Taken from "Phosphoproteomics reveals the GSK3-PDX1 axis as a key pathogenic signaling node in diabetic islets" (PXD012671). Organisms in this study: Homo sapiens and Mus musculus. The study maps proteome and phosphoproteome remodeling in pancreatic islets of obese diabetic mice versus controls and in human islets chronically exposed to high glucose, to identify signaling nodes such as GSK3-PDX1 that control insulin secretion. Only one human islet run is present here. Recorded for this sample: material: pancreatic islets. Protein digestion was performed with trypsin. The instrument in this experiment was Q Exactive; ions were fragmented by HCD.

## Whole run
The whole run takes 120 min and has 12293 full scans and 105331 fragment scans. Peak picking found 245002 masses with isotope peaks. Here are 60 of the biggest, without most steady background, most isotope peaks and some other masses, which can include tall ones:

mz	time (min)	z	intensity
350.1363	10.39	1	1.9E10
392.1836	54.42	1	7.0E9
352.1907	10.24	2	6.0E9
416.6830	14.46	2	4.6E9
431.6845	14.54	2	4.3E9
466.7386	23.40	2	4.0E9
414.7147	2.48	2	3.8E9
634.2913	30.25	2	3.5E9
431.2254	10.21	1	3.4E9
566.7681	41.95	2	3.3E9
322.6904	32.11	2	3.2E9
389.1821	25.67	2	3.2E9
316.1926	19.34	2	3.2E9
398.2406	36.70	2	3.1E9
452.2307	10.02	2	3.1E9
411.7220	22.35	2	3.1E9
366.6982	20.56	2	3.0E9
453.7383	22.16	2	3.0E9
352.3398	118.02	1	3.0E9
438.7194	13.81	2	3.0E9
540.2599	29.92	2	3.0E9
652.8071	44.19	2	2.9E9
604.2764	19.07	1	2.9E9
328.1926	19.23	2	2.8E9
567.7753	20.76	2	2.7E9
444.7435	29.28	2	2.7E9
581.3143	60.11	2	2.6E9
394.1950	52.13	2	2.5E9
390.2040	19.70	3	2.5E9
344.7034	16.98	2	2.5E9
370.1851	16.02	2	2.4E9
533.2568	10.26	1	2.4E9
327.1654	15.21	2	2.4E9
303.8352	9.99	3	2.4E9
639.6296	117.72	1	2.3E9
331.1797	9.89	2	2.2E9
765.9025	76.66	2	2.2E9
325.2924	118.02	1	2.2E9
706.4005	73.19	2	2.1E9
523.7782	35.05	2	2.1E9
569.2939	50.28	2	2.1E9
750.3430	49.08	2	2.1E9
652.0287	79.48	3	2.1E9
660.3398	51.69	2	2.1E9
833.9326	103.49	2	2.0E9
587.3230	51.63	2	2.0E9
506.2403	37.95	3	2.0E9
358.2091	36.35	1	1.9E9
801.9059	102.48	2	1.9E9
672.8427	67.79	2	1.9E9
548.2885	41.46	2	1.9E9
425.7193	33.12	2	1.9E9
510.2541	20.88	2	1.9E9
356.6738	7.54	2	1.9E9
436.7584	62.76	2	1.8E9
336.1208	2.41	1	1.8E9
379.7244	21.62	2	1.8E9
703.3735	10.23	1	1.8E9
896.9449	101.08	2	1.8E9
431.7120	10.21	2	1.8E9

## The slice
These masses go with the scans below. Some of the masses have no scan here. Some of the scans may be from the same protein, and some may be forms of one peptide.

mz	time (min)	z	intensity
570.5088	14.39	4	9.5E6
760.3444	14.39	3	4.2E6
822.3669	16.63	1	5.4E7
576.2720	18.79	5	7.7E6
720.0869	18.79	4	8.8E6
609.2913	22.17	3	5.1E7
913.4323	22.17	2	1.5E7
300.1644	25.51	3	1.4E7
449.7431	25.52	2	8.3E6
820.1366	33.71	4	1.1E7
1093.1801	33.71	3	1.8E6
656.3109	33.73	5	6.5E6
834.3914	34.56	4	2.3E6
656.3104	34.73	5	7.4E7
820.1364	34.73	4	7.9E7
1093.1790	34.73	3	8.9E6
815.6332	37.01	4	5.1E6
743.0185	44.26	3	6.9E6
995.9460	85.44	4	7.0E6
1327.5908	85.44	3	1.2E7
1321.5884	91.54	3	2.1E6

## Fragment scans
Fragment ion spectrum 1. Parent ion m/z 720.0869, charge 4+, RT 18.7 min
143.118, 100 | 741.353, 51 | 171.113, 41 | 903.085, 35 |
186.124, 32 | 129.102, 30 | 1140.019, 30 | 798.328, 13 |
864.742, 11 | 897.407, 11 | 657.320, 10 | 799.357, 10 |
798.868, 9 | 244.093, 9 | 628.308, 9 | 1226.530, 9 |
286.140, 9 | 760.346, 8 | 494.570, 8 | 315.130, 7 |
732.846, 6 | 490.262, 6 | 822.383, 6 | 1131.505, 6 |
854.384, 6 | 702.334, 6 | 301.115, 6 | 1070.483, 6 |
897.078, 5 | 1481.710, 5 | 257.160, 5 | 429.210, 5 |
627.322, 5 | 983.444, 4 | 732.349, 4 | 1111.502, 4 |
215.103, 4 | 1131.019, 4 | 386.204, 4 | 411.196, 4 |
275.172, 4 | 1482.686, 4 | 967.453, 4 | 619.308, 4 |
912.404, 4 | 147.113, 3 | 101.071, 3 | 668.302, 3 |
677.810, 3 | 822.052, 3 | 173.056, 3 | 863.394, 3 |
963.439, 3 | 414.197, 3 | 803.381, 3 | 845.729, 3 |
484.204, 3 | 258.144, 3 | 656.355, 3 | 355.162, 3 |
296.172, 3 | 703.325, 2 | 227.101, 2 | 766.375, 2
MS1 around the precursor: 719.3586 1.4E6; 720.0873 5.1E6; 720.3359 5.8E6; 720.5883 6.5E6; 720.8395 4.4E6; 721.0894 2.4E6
Best match: AVDGAGKPGAEEAQDPEGKGEQEHSQQK - probable, 90%
Protein: Chromogranin-A (CHGA, P10645)
Peak identities: {"a2": 143.118, "y13(2+)": 741.353, "b2": 171.113, "y26(3+)": 903.085, "int GK": 186.124, "y1-H2O": 129.102, "y21(2+)": 1140.019, "y25(3+)": 864.742, "y14(2+)": 798.868, "int QD": 244.093, "y11(2+)": 628.308, "b3": 286.140, "y21(3+)": 760.346, "y13(3+)": 494.570, "int AQD": 315.130, "y13-NH3(2+)": 732.846, "y4": 490.262, "y23(3+) iso1": 822.383, "y21-NH3(2+)": 1131.505, "y15-NH3(2+)": 854.384, "y27(4+)": 702.334, "int DGAG": 301.115, "y9": 1070.483, "y13": 1481.710, "y2-H2O": 257.160, "y5": 627.322, "y13-H2O(2+)": 732.349, "int VD": 215.103, "y21-H2O(2+)": 1131.019, "y3-NH3": 386.204, "y2": 275.172, "y11-H2O(2+)": 619.308, "y1": 147.113, "imm Q": 101.071, "y23(3+)": 822.052, "int DG": 173.056, "b5": 414.197, "y24(3+)": 845.729, "int PGAEE": 484.204, "a3": 258.144, "int PGAE": 355.162, "int PE": 227.101}

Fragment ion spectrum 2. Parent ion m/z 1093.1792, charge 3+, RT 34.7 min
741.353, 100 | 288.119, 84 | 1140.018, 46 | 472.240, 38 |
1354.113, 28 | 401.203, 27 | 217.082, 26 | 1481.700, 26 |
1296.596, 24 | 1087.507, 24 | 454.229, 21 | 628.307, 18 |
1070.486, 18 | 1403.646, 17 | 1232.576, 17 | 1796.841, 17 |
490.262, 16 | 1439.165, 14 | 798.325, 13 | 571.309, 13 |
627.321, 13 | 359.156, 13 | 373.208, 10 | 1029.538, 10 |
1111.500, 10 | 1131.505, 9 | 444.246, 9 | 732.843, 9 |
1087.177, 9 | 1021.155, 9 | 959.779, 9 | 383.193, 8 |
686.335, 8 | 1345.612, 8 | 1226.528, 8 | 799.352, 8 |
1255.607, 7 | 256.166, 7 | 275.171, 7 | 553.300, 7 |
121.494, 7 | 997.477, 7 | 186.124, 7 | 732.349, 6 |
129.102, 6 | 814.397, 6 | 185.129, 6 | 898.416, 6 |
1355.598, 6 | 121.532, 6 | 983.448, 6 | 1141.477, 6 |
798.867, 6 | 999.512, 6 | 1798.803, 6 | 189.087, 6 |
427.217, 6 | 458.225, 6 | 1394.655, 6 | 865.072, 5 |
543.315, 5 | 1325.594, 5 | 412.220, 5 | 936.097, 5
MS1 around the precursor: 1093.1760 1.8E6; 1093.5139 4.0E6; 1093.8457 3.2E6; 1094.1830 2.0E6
Compared with scan 1, the neutral mass is about 400.20 Da heavier. Shared peaks include that scan's y4, y5, y9, y11(2+), y13, y13(2+), y14(2+) and y21(2+). Shifted by that mass: scan 1's b2 to 571.309 (b6 here), b3 to 686.335 (b7 here), b5 to 814.397 (b9 here).
Best match: SEALAVDGAGKPGAEEAQDPEGKGEQEHSQQK - confident, 99%
Protein: Chromogranin-A (CHGA, P10645)
Peak identities: {"y13(2+)": 741.353, "b3": 288.119, "y21(2+)": 1140.018, "b5": 472.240, "y26(2+)": 1354.113, "b4": 401.203, "b2": 217.082, "y13": 1481.700, "y25(2+)": 1296.596, "precursor-NH3(3+)": 1087.507, "b5-H2O": 454.229, "y11(2+)": 628.307, "y9": 1070.486, "y27(2+)": 1403.646, "y23(2+)": 1232.576, "b19": 1796.841, "y4": 490.262, "y28(2+)": 1439.165, "b6": 571.309, "y5": 627.321, "a4": 373.208, "y21-NH3(2+)": 1131.505, "a5": 444.246, "precursor-H2O(3+)": 1087.177, "y30(3+)": 1021.155, "b4-H2O": 383.193, "b7": 686.335, "y26-NH3(2+)": 1345.612, "y11": 1255.607, "int ALA": 256.166, "y2": 275.171, "b6-H2O": 553.300, "y29(3+)": 997.477, "int GK": 186.124, "y13-H2O(2+)": 732.349, "y1-H2O": 129.102, "b9": 814.397, "int AL": 185.129, "y16(2+)": 898.416, "y14(2+)": 798.867, "b11": 999.512, "a2": 189.087, "a6": 543.315, "int PEGK": 412.220}

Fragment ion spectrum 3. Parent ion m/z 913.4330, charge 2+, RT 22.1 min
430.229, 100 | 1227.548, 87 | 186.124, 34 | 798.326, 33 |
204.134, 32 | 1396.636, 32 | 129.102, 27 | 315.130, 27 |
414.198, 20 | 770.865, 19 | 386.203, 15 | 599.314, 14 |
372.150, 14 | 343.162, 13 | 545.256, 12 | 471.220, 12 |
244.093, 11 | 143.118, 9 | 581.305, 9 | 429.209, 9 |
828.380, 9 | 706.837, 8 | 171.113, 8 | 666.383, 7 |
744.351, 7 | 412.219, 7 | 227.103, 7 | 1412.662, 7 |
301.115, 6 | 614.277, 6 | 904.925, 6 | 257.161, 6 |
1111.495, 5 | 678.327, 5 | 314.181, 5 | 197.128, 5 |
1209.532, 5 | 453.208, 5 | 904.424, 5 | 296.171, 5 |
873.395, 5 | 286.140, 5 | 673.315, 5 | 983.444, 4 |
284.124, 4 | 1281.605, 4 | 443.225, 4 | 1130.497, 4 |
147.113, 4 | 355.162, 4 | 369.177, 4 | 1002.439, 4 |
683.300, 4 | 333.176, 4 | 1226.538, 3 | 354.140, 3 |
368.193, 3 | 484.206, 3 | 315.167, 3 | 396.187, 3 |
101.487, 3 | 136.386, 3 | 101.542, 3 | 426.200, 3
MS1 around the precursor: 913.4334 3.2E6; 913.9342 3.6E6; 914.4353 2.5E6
Against scan 1, this peptide measures about 1051.47 Da lighter. Shared peaks include that scan's b2, b3, b5 and y1. Shifted by that mass, divided by the ion's charge: scan 1's y21(2+) to 614.277 (y12(2+) here).
Best match: AVDGAGKPGAEEAQDPEGK - confident, 99%
Protein: Chromogranin-A (CHGA, P10645)
Peak identities: {"y4": 430.229, "y12": 1227.548, "y2-H2O": 186.124, "y2": 204.134, "b15": 1396.636, "y1-H2O": 129.102, "int AQD": 315.130, "b5": 414.198, "y16(2+)": 770.865, "a5": 386.203, "b7": 599.314, "b4": 343.162, "y5": 545.256, "b6": 471.220, "int QD": 244.093, "a2": 143.118, "b7-H2O": 581.305, "y17(2+)": 828.380, "y14(2+)": 706.837, "b2": 171.113, "y7": 744.351, "y4-H2O": 412.219, "int PE": 227.103, "y14": 1412.662, "int DGAG": 301.115, "y12(2+)": 614.277, "precursor-NH3(2+)": 904.925, "int AGK": 257.161, "y13(2+)": 678.327, "int GAGK": 314.181, "y12-H2O": 1209.532, "b6-H2O": 453.208, "precursor-H2O(2+)": 904.424, "y8": 873.395, "b3": 286.140, "y6": 673.315, "int PEG": 284.124, "b14": 1281.605, "a6": 443.225, "y11": 1130.497, "y1": 147.113, "int PGAE": 355.162, "y9": 1002.439, "y3": 333.176, "b9-H2O(2+)": 368.193, "int PGAEE": 484.206, "y3-H2O": 315.167, "b5-H2O": 396.187}

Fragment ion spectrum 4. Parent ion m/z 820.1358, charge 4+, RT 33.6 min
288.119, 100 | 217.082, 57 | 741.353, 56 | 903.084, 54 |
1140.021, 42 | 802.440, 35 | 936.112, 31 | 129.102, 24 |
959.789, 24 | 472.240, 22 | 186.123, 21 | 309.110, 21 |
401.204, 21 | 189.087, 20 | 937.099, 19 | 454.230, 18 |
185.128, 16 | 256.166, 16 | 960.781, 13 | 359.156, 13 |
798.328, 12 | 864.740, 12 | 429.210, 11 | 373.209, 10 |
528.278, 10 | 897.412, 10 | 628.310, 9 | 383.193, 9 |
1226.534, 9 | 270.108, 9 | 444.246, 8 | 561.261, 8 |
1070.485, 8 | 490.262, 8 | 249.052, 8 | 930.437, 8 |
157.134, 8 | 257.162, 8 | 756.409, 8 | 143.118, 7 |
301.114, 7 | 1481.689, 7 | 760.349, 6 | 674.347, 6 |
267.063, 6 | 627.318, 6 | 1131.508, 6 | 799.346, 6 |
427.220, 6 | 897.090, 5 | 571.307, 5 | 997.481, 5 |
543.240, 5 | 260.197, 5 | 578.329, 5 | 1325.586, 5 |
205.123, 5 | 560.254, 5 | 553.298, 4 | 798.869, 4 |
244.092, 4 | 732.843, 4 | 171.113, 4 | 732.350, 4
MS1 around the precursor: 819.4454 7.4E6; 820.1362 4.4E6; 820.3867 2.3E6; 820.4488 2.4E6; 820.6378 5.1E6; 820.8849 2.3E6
Same neutral mass as scan 2, at another charge. The peaks in common include scan 2's y5, y9, y11(2+), y13, y13(2+), y14(2+), y21(2+) and y29(3+).
Best match: SEALAVDGAGKPGAEEAQDPEGKGEQEHSQQK - probable, 90%
Protein: Chromogranin-A (CHGA, P10645)
Peak identities: {"b3": 288.119, "b2": 217.082, "y13(2+)": 741.353, "y26(3+)": 903.084, "y21(2+)": 1140.021, "y27(3+)": 936.112, "y1-H2O": 129.102, "y28(3+)": 959.789, "b5": 472.240, "int GK": 186.123, "b4": 401.204, "a2": 189.087, "b5-H2O": 454.230, "int AL": 185.128, "int ALA": 256.166, "y25(3+)": 864.740, "a4": 373.209, "y11(2+)": 628.310, "b4-H2O": 383.193, "b3-H2O": 270.108, "a5": 444.246, "y9": 1070.485, "y4": 490.262, "int AL-CO": 157.134, "y2-H2O": 257.162, "int AV-CO": 143.118, "int DGAG": 301.114, "y13": 1481.689, "y21(3+)": 760.349, "y5": 627.318, "y21-NH3(2+)": 1131.508, "b6": 571.307, "y29(3+)": 997.481, "b6-H2O": 553.298, "y14(2+)": 798.869, "int QD": 244.092, "b16-H2O(2+)": 732.843, "int AV": 171.113, "y13-H2O(2+)": 732.350}

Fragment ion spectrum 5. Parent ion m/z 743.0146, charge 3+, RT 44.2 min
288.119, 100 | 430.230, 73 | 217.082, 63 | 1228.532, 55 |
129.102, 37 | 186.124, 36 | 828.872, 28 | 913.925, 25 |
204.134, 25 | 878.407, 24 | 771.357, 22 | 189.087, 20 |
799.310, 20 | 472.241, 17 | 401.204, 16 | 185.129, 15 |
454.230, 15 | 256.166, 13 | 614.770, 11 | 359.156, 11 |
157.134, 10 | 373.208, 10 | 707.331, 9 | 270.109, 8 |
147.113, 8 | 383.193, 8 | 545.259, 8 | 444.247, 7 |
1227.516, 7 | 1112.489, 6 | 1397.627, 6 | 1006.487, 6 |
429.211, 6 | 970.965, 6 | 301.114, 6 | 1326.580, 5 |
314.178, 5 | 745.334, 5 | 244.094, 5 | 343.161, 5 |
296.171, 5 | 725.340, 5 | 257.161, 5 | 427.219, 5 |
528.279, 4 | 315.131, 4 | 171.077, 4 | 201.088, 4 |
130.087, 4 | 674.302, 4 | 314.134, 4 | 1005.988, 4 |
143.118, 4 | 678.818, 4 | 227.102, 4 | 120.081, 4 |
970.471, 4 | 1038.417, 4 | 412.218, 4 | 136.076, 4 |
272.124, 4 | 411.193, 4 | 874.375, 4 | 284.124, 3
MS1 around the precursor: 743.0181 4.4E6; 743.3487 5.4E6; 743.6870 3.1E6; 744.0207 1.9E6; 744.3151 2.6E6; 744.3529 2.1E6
Relative to scan 3, the neutral mass is about 401.17 Da heavier. The peaks in common include that scan's y1, y2, y4 and y5.
Best match: SEALAVDGAGKPGAEEAQ(deam)DPEGK - confident, 99%
Protein: Chromogranin-A (CHGA, P10645)
Peak identities: {"b3": 288.119, "y4": 430.230, "b2": 217.082, "y12": 1228.532, "y1-H2O": 129.102, "y2-H2O": 186.124, "y17(2+)": 828.872, "y19(2+)": 913.925, "y2": 204.134, "y18(2+)": 878.407, "y16(2+)": 771.357, "a2": 189.087, "b5": 472.241, "b4": 401.204, "int AL": 185.129, "b5-H2O": 454.230, "int ALA": 256.166, "y12(2+)": 614.770, "int AL-CO": 157.134, "a4": 373.208, "y14(2+)": 707.331, "b3-H2O": 270.109, "y1": 147.113, "b4-H2O": 383.193, "y5": 545.259, "a5": 444.247, "y21(2+) iso1": 1006.487, "y20(2+) iso1": 970.965, "int DGAG": 301.114, "y7": 745.334, "int DGA": 244.094, "int AVDG": 343.161, "b8-H2O": 725.340, "int AGK": 257.161, "int EA": 201.088, "y1-NH3": 130.087, "y6": 674.302, "y21(2+)": 1005.988, "y13(2+)": 678.818, "int PE": 227.102, "y20(2+)": 970.471, "y4-H2O": 412.218, "int VDG": 272.124, "y8": 874.375, "int PEG": 284.124}

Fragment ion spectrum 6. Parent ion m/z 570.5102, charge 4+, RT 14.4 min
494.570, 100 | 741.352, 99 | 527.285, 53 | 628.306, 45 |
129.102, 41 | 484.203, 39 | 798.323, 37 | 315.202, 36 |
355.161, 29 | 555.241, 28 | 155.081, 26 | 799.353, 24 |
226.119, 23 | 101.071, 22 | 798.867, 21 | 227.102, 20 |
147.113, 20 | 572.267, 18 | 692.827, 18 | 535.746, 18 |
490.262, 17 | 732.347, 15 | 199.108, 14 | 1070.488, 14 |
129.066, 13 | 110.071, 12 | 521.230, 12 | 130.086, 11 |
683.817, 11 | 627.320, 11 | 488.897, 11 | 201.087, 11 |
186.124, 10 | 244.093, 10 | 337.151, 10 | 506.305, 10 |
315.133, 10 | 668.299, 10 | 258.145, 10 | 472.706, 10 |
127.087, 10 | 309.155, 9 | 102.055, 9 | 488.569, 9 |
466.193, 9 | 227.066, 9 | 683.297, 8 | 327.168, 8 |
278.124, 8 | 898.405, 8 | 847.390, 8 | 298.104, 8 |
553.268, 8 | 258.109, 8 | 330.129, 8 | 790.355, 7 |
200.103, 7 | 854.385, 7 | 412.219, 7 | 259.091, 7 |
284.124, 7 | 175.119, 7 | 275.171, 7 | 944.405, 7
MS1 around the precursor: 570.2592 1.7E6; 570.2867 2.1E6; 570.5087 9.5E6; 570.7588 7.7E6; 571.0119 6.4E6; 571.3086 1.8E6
Relative to scan 1, the neutral mass is about 598.31 Da lighter. Shared peaks include that scan's y2, y4, y5, y9, y11(2+), y13(2+), y13(3+) and y14(2+).
Best match: PGAEEAQDPEGKGEQEHSQQK - confident, 99%
Protein: Chromogranin-A (CHGA, P10645)
Peak identities: {"y13(3+)": 494.570, "y13(2+)": 741.352, "y11(2+)": 628.306, "y1-H2O": 129.102, "b5": 484.203, "b8": 798.323, "b4": 355.161, "b6": 555.241, "b2": 155.081, "b3": 226.119, "imm Q": 101.071, "y14(2+)": 798.867, "int PE": 227.102, "y1": 147.113, "y12(2+)": 692.827, "y9(2+)": 535.746, "y4": 490.262, "y13-H2O(2+)": 732.347, "int PE-CO": 199.108, "y9": 1070.488, "int GA": 129.066, "imm H": 110.071, "y1-NH3": 130.086, "y12-H2O(2+)": 683.817, "y5": 627.320, "int AE": 201.087, "int GK": 186.124, "int QD": 244.093, "b4-H2O": 337.151, "int AQD": 315.133, "y2-NH3": 258.145, "a2": 127.087, "imm E": 102.055, "b5-H2O": 466.193, "b7": 683.297, "a4": 327.168, "y16(2+)": 898.405, "int EQ": 258.109, "int AEE": 330.129, "y14-NH3(2+)": 790.355, "int AQ": 200.103, "y15-NH3(2+)": 854.385, "int PEGK": 412.219, "int EE": 259.091, "int PEG": 284.124, "y2": 275.171}

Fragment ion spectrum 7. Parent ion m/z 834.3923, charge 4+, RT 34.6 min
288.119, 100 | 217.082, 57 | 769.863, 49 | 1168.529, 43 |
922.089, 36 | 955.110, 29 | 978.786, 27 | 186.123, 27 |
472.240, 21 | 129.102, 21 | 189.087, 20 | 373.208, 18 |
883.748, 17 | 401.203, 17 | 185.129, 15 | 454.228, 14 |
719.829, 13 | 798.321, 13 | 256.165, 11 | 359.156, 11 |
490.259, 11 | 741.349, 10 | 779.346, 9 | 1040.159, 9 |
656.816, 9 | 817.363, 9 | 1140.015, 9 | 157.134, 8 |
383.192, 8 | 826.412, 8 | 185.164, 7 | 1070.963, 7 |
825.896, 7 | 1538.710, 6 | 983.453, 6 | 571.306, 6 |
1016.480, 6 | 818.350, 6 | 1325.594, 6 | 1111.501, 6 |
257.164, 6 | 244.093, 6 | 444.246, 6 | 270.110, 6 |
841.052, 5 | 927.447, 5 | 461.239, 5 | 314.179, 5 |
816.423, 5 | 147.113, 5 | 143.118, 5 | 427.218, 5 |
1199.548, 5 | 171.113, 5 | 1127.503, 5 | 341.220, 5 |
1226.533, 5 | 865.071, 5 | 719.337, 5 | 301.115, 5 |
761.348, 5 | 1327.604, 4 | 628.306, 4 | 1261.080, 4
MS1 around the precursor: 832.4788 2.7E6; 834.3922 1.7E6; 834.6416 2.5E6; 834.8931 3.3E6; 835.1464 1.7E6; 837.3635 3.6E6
Best match: SEALAVDGAGKPGAEEAQDPEGKGEQEH(cam)SQQK - unlikely, 30%
Protein: Chromogranin-A (CHGA, P10645), if the peptide is right
Peak identities: {"b3": 288.119, "b2": 217.082, "y13(2+)": 769.863, "y21(2+)": 1168.529, "y26(3+)": 922.089, "y27(3+)": 955.110, "y28(3+)": 978.786, "int GK": 186.123, "b5": 472.240, "y1-H2O": 129.102, "a2": 189.087, "a4": 373.208, "y25(3+)": 883.748, "b4": 401.203, "int AL": 185.129, "b5-H2O": 454.228, "int ALA": 256.165, "y4": 490.259, "y21(3+)": 779.346, "y30(3+)": 1040.159, "y11(2+)": 656.816, "int AL-CO": 157.134, "b4-H2O": 383.192, "y13": 1538.710, "b6": 571.306, "y29(3+)": 1016.480, "int QD": 244.093, "a5": 444.246, "b3-H2O": 270.110, "y23(3+)": 841.052, "int GAGK": 314.179, "y1": 147.113, "int AV-CO": 143.118, "int AV": 171.113, "y9": 1127.503, "int DGAG": 301.115, "y13-NH3(2+)": 761.348, "y10(2+)": 628.306, "y23(2+)": 1261.080}

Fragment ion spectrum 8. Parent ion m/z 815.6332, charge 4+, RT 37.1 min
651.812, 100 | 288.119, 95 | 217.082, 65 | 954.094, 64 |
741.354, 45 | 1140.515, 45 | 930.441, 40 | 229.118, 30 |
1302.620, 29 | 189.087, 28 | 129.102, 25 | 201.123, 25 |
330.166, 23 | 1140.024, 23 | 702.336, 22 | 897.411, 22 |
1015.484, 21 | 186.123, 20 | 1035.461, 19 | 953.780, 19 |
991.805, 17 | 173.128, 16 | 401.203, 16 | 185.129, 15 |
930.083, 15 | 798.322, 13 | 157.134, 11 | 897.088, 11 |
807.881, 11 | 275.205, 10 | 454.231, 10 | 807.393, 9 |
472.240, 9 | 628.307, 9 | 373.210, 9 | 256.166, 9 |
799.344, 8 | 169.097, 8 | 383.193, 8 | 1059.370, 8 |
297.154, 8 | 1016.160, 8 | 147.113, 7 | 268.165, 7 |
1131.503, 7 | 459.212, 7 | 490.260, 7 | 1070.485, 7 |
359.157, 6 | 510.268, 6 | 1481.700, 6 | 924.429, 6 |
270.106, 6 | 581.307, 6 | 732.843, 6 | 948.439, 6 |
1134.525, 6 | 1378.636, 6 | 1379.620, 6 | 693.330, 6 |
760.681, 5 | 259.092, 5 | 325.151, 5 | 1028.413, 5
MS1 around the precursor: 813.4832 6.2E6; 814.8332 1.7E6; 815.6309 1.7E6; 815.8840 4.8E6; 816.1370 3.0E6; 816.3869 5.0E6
Best match: SEALAVD(-h2o)GAGKPGAEEAQDPEGKGEQEHSQQK - unlikely, 30%
Protein: Chromogranin-A (CHGA, P10645), if the peptide is right
Peak identities: {"b3": 288.119, "b2": 217.082, "y13(2+)": 741.354, "a2": 189.087, "y1-H2O": 129.102, "y21(2+)": 1140.024, "y28(3+)": 953.780, "b4": 401.203, "b5-H2O": 454.231, "b5": 472.240, "y11(2+)": 628.307, "a4": 373.210, "int ALA": 256.166, "b4-H2O": 383.193, "y1": 147.113, "y21-NH3(2+)": 1131.503, "y4": 490.260, "y9": 1070.485, "y13": 1481.700, "b3-H2O": 270.106, "int AVD(-h2o)G": 325.151}

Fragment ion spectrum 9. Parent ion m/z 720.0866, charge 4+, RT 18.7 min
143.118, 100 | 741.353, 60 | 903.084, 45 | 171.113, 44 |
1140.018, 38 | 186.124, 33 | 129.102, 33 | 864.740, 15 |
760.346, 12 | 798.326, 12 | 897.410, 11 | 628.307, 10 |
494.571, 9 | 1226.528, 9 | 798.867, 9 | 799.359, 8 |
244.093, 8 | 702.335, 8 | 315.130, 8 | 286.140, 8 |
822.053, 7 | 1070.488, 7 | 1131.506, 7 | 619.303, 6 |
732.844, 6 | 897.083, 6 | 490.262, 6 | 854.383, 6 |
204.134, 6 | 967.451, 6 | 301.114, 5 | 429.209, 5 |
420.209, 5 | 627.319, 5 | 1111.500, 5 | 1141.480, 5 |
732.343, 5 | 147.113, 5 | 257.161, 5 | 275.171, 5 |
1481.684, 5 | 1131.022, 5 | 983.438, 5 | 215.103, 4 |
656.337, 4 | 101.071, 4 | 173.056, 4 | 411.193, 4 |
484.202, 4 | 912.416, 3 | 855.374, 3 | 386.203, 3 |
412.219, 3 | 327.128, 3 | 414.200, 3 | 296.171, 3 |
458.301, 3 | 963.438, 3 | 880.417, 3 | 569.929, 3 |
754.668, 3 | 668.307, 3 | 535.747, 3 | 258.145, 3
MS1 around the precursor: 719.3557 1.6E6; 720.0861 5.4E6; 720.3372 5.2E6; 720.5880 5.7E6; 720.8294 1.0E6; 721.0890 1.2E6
Same precursor as scan 1 and at about the same time. The peaks in common include that scan's y13(2+), y13(3+), y14(2+), y21(2+), y21(3+), y23(3+), y25(3+) and y26(3+).
Best match: AVDGAGKPGAEEAQDPEGKGEQEHSQQK - probable, 90%
Protein: Chromogranin-A (CHGA, P10645)
Peak identities: {"a2": 143.118, "y13(2+)": 741.353, "y26(3+)": 903.084, "b2": 171.113, "y21(2+)": 1140.018, "int GK": 186.124, "y1-H2O": 129.102, "y25(3+)": 864.740, "y21(3+)": 760.346, "y11(2+)": 628.307, "y13(3+)": 494.571, "y14(2+)": 798.867, "int QD": 244.093, "int AQD": 315.130, "b3": 286.140, "y23(3+)": 822.053, "y9": 1070.488, "y21-NH3(2+)": 1131.506, "y11-H2O(2+)": 619.303, "y13-NH3(2+)": 732.844, "y4": 490.262, "y15-NH3(2+)": 854.383, "int DGAG": 301.114, "y5": 627.319, "y13-H2O(2+)": 732.343, "y1": 147.113, "y2-H2O": 257.161, "y2": 275.171, "y13": 1481.684, "int VD": 215.103, "imm Q": 101.071, "int DG": 173.056, "int PGAEE": 484.202, "y3-NH3": 386.203, "int PEGK": 412.219, "b5": 414.200, "y9(2+)": 535.747, "a3": 258.145}

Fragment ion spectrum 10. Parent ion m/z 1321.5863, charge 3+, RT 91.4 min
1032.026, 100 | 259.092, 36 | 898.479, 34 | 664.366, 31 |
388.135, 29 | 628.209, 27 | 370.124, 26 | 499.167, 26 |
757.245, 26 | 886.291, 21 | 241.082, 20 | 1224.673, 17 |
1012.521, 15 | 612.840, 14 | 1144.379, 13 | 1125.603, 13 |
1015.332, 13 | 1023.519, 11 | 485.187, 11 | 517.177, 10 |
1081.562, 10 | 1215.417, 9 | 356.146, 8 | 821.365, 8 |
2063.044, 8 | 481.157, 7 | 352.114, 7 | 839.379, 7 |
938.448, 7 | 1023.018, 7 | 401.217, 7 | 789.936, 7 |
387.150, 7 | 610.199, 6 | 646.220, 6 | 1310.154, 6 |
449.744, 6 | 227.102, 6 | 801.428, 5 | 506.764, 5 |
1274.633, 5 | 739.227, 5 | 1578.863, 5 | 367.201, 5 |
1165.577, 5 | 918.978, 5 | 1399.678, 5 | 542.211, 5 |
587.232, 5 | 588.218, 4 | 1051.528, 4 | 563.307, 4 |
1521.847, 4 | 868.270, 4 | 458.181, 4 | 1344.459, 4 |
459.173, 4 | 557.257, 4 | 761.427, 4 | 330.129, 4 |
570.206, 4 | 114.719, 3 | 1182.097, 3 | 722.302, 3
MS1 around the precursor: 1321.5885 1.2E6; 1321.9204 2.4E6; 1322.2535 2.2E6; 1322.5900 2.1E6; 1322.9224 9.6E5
Best match: EEEEEEE(-h2o)EEAEAGEEAVPEEEGPTVVLNPHPSLGYK - unlikely, 15% / EEEEEE(-h2o)EEEAEAGEEAVPEEEGPTVVLNPHPSLGYK - unlikely, 10% / EEEEEEEEEAE(-h2o)AGEEAVPEEEGPTVVLNPHPSLGYK - unlikely, 10% / EEEEEEEEE(-h2o)AEAGEEAVPEEEGPTVVLNPHPSLGYK - unlikely, 10%
The site of the modification is ambiguous.
Protein: Chromogranin-A (CHGA, P10645), if the peptide is right
Peak identities, assuming the first: {"y19(2+)": 1032.026, "b2": 259.092, "y8": 898.479, "y6": 664.366, "b3": 388.135, "b5-H2O": 628.209, "b3-H2O": 370.124, "b4-H2O": 499.167, "b6-H2O": 757.245, "b7": 886.291, "b2-H2O": 241.082, "y11": 1224.673, "y9": 1012.521, "y11(2+)": 612.840, "b9": 1144.379, "y10": 1125.603, "b8": 1015.332, "y19-NH3(2+)": 1023.519, "int PEEE": 485.187, "b4": 517.177, "y20(2+)": 1081.562, "b10": 1215.417, "int PEE": 356.146, "y19": 2063.044, "y19-H2O(2+)": 1023.018, "y7(2+)": 401.217, "y15(2+)": 789.936, "int EAGE": 387.150, "b5": 646.220, "y25(2+)": 1310.154, "y8(2+)": 449.744, "int PE": 227.102, "y7": 801.428, "y9(2+)": 506.764, "y24(2+)": 1274.633, "y15": 1578.863, "y3": 367.201, "y17(2+)": 918.978, "int PEEEG": 542.211, "y10(2+)": 563.307, "y14": 1521.847, "b11": 1344.459, "int EEAE": 459.173, "y14(2+)": 761.427, "int EEA": 330.129}

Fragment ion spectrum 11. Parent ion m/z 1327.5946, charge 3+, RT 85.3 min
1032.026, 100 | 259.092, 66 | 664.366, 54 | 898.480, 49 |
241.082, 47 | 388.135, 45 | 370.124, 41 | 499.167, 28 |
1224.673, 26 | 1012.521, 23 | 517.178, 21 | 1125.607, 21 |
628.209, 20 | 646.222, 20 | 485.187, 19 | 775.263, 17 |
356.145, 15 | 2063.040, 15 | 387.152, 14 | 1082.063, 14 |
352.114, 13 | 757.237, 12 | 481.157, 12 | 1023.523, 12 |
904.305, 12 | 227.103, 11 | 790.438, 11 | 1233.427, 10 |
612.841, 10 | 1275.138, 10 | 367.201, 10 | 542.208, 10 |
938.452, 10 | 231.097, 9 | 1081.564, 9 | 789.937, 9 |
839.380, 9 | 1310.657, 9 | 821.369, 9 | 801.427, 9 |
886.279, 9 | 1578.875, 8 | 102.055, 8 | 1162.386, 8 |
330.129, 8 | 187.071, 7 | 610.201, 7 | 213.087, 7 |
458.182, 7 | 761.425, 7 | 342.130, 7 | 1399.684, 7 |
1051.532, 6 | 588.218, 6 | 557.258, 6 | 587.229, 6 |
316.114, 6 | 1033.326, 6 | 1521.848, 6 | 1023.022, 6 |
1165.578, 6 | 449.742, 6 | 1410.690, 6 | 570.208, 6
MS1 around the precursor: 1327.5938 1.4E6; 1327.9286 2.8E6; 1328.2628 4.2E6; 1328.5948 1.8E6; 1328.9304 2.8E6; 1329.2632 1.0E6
Best match: EEEEEEEEEAEAGEEAVPEEEGPTVVLNPHPSLGYK - confident, 99%
Protein: Chromogranin-A (CHGA, P10645)
Peak identities: {"y19(2+)": 1032.026, "b2": 259.092, "y6": 664.366, "y8": 898.480, "b2-H2O": 241.082, "b3": 388.135, "b3-H2O": 370.124, "b4-H2O": 499.167, "y11": 1224.673, "y9": 1012.521, "b4": 517.178, "y10": 1125.607, "b5-H2O": 628.209, "b5": 646.222, "int PEEE": 485.187, "b6": 775.263, "int PEE": 356.145, "y19": 2063.040, "int EAGE": 387.152, "y20(2+) iso1": 1082.063, "y19-H2O(2+) iso1": 1023.523, "b7": 904.305, "int PE": 227.103, "y15(2+) iso1": 790.438, "b10": 1233.427, "y11(2+)": 612.841, "y3": 367.201, "int PEEEG": 542.208, "a2": 231.097, "y20(2+)": 1081.564, "y15(2+)": 789.937, "y7": 801.427, "y15": 1578.875, "a1": 102.055, "b9": 1162.386, "int EEA": 330.129, "int GE": 187.071, "y14(2+)": 761.425, "int GEE": 316.114, "y14": 1521.848, "y19-H2O(2+)": 1023.022, "y8(2+)": 449.742}

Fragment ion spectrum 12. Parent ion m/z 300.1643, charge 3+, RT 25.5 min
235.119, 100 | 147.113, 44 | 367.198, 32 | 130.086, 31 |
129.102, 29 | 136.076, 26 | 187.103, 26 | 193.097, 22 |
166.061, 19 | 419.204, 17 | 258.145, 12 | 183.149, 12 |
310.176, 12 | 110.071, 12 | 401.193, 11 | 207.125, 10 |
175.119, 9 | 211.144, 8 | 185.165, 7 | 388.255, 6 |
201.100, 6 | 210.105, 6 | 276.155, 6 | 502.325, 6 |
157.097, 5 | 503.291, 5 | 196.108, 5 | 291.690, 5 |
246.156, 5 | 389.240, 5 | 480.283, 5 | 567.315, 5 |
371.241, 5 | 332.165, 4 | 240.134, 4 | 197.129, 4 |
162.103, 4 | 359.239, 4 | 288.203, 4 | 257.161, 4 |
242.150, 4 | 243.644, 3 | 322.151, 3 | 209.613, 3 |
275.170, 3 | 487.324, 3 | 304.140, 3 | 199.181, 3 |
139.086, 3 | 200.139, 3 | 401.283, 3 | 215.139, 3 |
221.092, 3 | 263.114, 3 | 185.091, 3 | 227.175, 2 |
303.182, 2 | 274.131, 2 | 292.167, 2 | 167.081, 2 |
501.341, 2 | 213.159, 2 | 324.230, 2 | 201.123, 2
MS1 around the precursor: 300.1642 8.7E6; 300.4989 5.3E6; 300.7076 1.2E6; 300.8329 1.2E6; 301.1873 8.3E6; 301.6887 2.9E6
Best match: PHPSLGYK - confident, 99%
Protein: Chromogranin-A (CHGA, P10645)
Peak identities: {"b2": 235.119, "y1": 147.113, "y3": 367.198, "y1-NH3": 130.086, "y1-H2O": 129.102, "imm Y": 136.076, "int GY-CO": 193.097, "b4": 419.204, "int SLG": 258.145, "y2": 310.176, "imm H": 110.071, "b4-H2O": 401.193, "a2": 207.125, "b4-H2O(2+)": 201.100, "b4(2+)": 210.105, "int PS-CO": 157.097, "y4": 480.283, "y5": 567.315, "int SLG-H2O": 240.134, "int HPS": 322.151, "int HPS-H2O": 304.140, "int GY": 221.092, "int PS": 185.091, "y2-H2O": 292.167, "int PS-H2O": 167.081, "int SL": 201.123}

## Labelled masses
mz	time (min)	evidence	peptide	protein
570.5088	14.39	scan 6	PGAEEAQDPEGKGEQEHSQQK	CHGA
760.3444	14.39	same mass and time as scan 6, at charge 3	PGAEEAQDPEGKGEQEHSQQK	CHGA
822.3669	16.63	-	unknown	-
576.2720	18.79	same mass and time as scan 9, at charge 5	AVDGAGKPGAEEAQDPEGKGEQEHSQQK	CHGA
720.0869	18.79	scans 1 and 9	AVDGAGKPGAEEAQDPEGKGEQEHSQQK	CHGA
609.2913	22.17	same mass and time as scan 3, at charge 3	AVDGAGKPGAEEAQDPEGK	CHGA
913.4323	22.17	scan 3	AVDGAGKPGAEEAQDPEGK	CHGA
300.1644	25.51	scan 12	PHPSLGYK	CHGA
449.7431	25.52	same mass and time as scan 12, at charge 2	PHPSLGYK	CHGA
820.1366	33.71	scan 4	SEALAVDGAGKPGAEEAQDPEGKGEQEHSQQK	CHGA
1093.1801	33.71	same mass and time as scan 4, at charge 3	SEALAVDGAGKPGAEEAQDPEGKGEQEHSQQK	CHGA
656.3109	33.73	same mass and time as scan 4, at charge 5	SEALAVDGAGKPGAEEAQDPEGKGEQEHSQQK	CHGA
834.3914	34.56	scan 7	SEALAVDGAGKPGAEEAQDPEGKGEQEH(cam)SQQK (only a guess)	CHGA, if the peptide is right
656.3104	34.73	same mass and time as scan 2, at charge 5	SEALAVDGAGKPGAEEAQDPEGKGEQEHSQQK	CHGA
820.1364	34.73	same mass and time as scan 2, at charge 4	SEALAVDGAGKPGAEEAQDPEGKGEQEHSQQK	CHGA
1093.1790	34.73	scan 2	SEALAVDGAGKPGAEEAQDPEGKGEQEHSQQK	CHGA
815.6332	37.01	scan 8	SEALAVD(-h2o)GAGKPGAEEAQDPEGKGEQEHSQQK (only a guess)	CHGA, if the peptide is right
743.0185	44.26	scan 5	SEALAVDGAGKPGAEEAQ(deam)DPEGK	CHGA
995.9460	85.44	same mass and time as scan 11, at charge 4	EEEEEEEEEAEAGEEAVPEEEGPTVVLNPHPSLGYK	CHGA
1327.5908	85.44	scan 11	EEEEEEEEEAEAGEEAVPEEEGPTVVLNPHPSLGYK	CHGA
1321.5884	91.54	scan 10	EEEEEEE(-h2o)EEAEAGEEAVPEEEGPTVVLNPHPSLGYK (only a guess)	CHGA, if the peptide is right

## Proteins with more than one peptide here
- Scans 1, 2, 3, 4, 5, 6, 9, 11 and 12: 7 peptides of Chromogranin-A (CHGA, P10645). These scans cover residues 228-263 and 272-303 of its 457 residues. Scans 7, 8 and 10 may belong here too.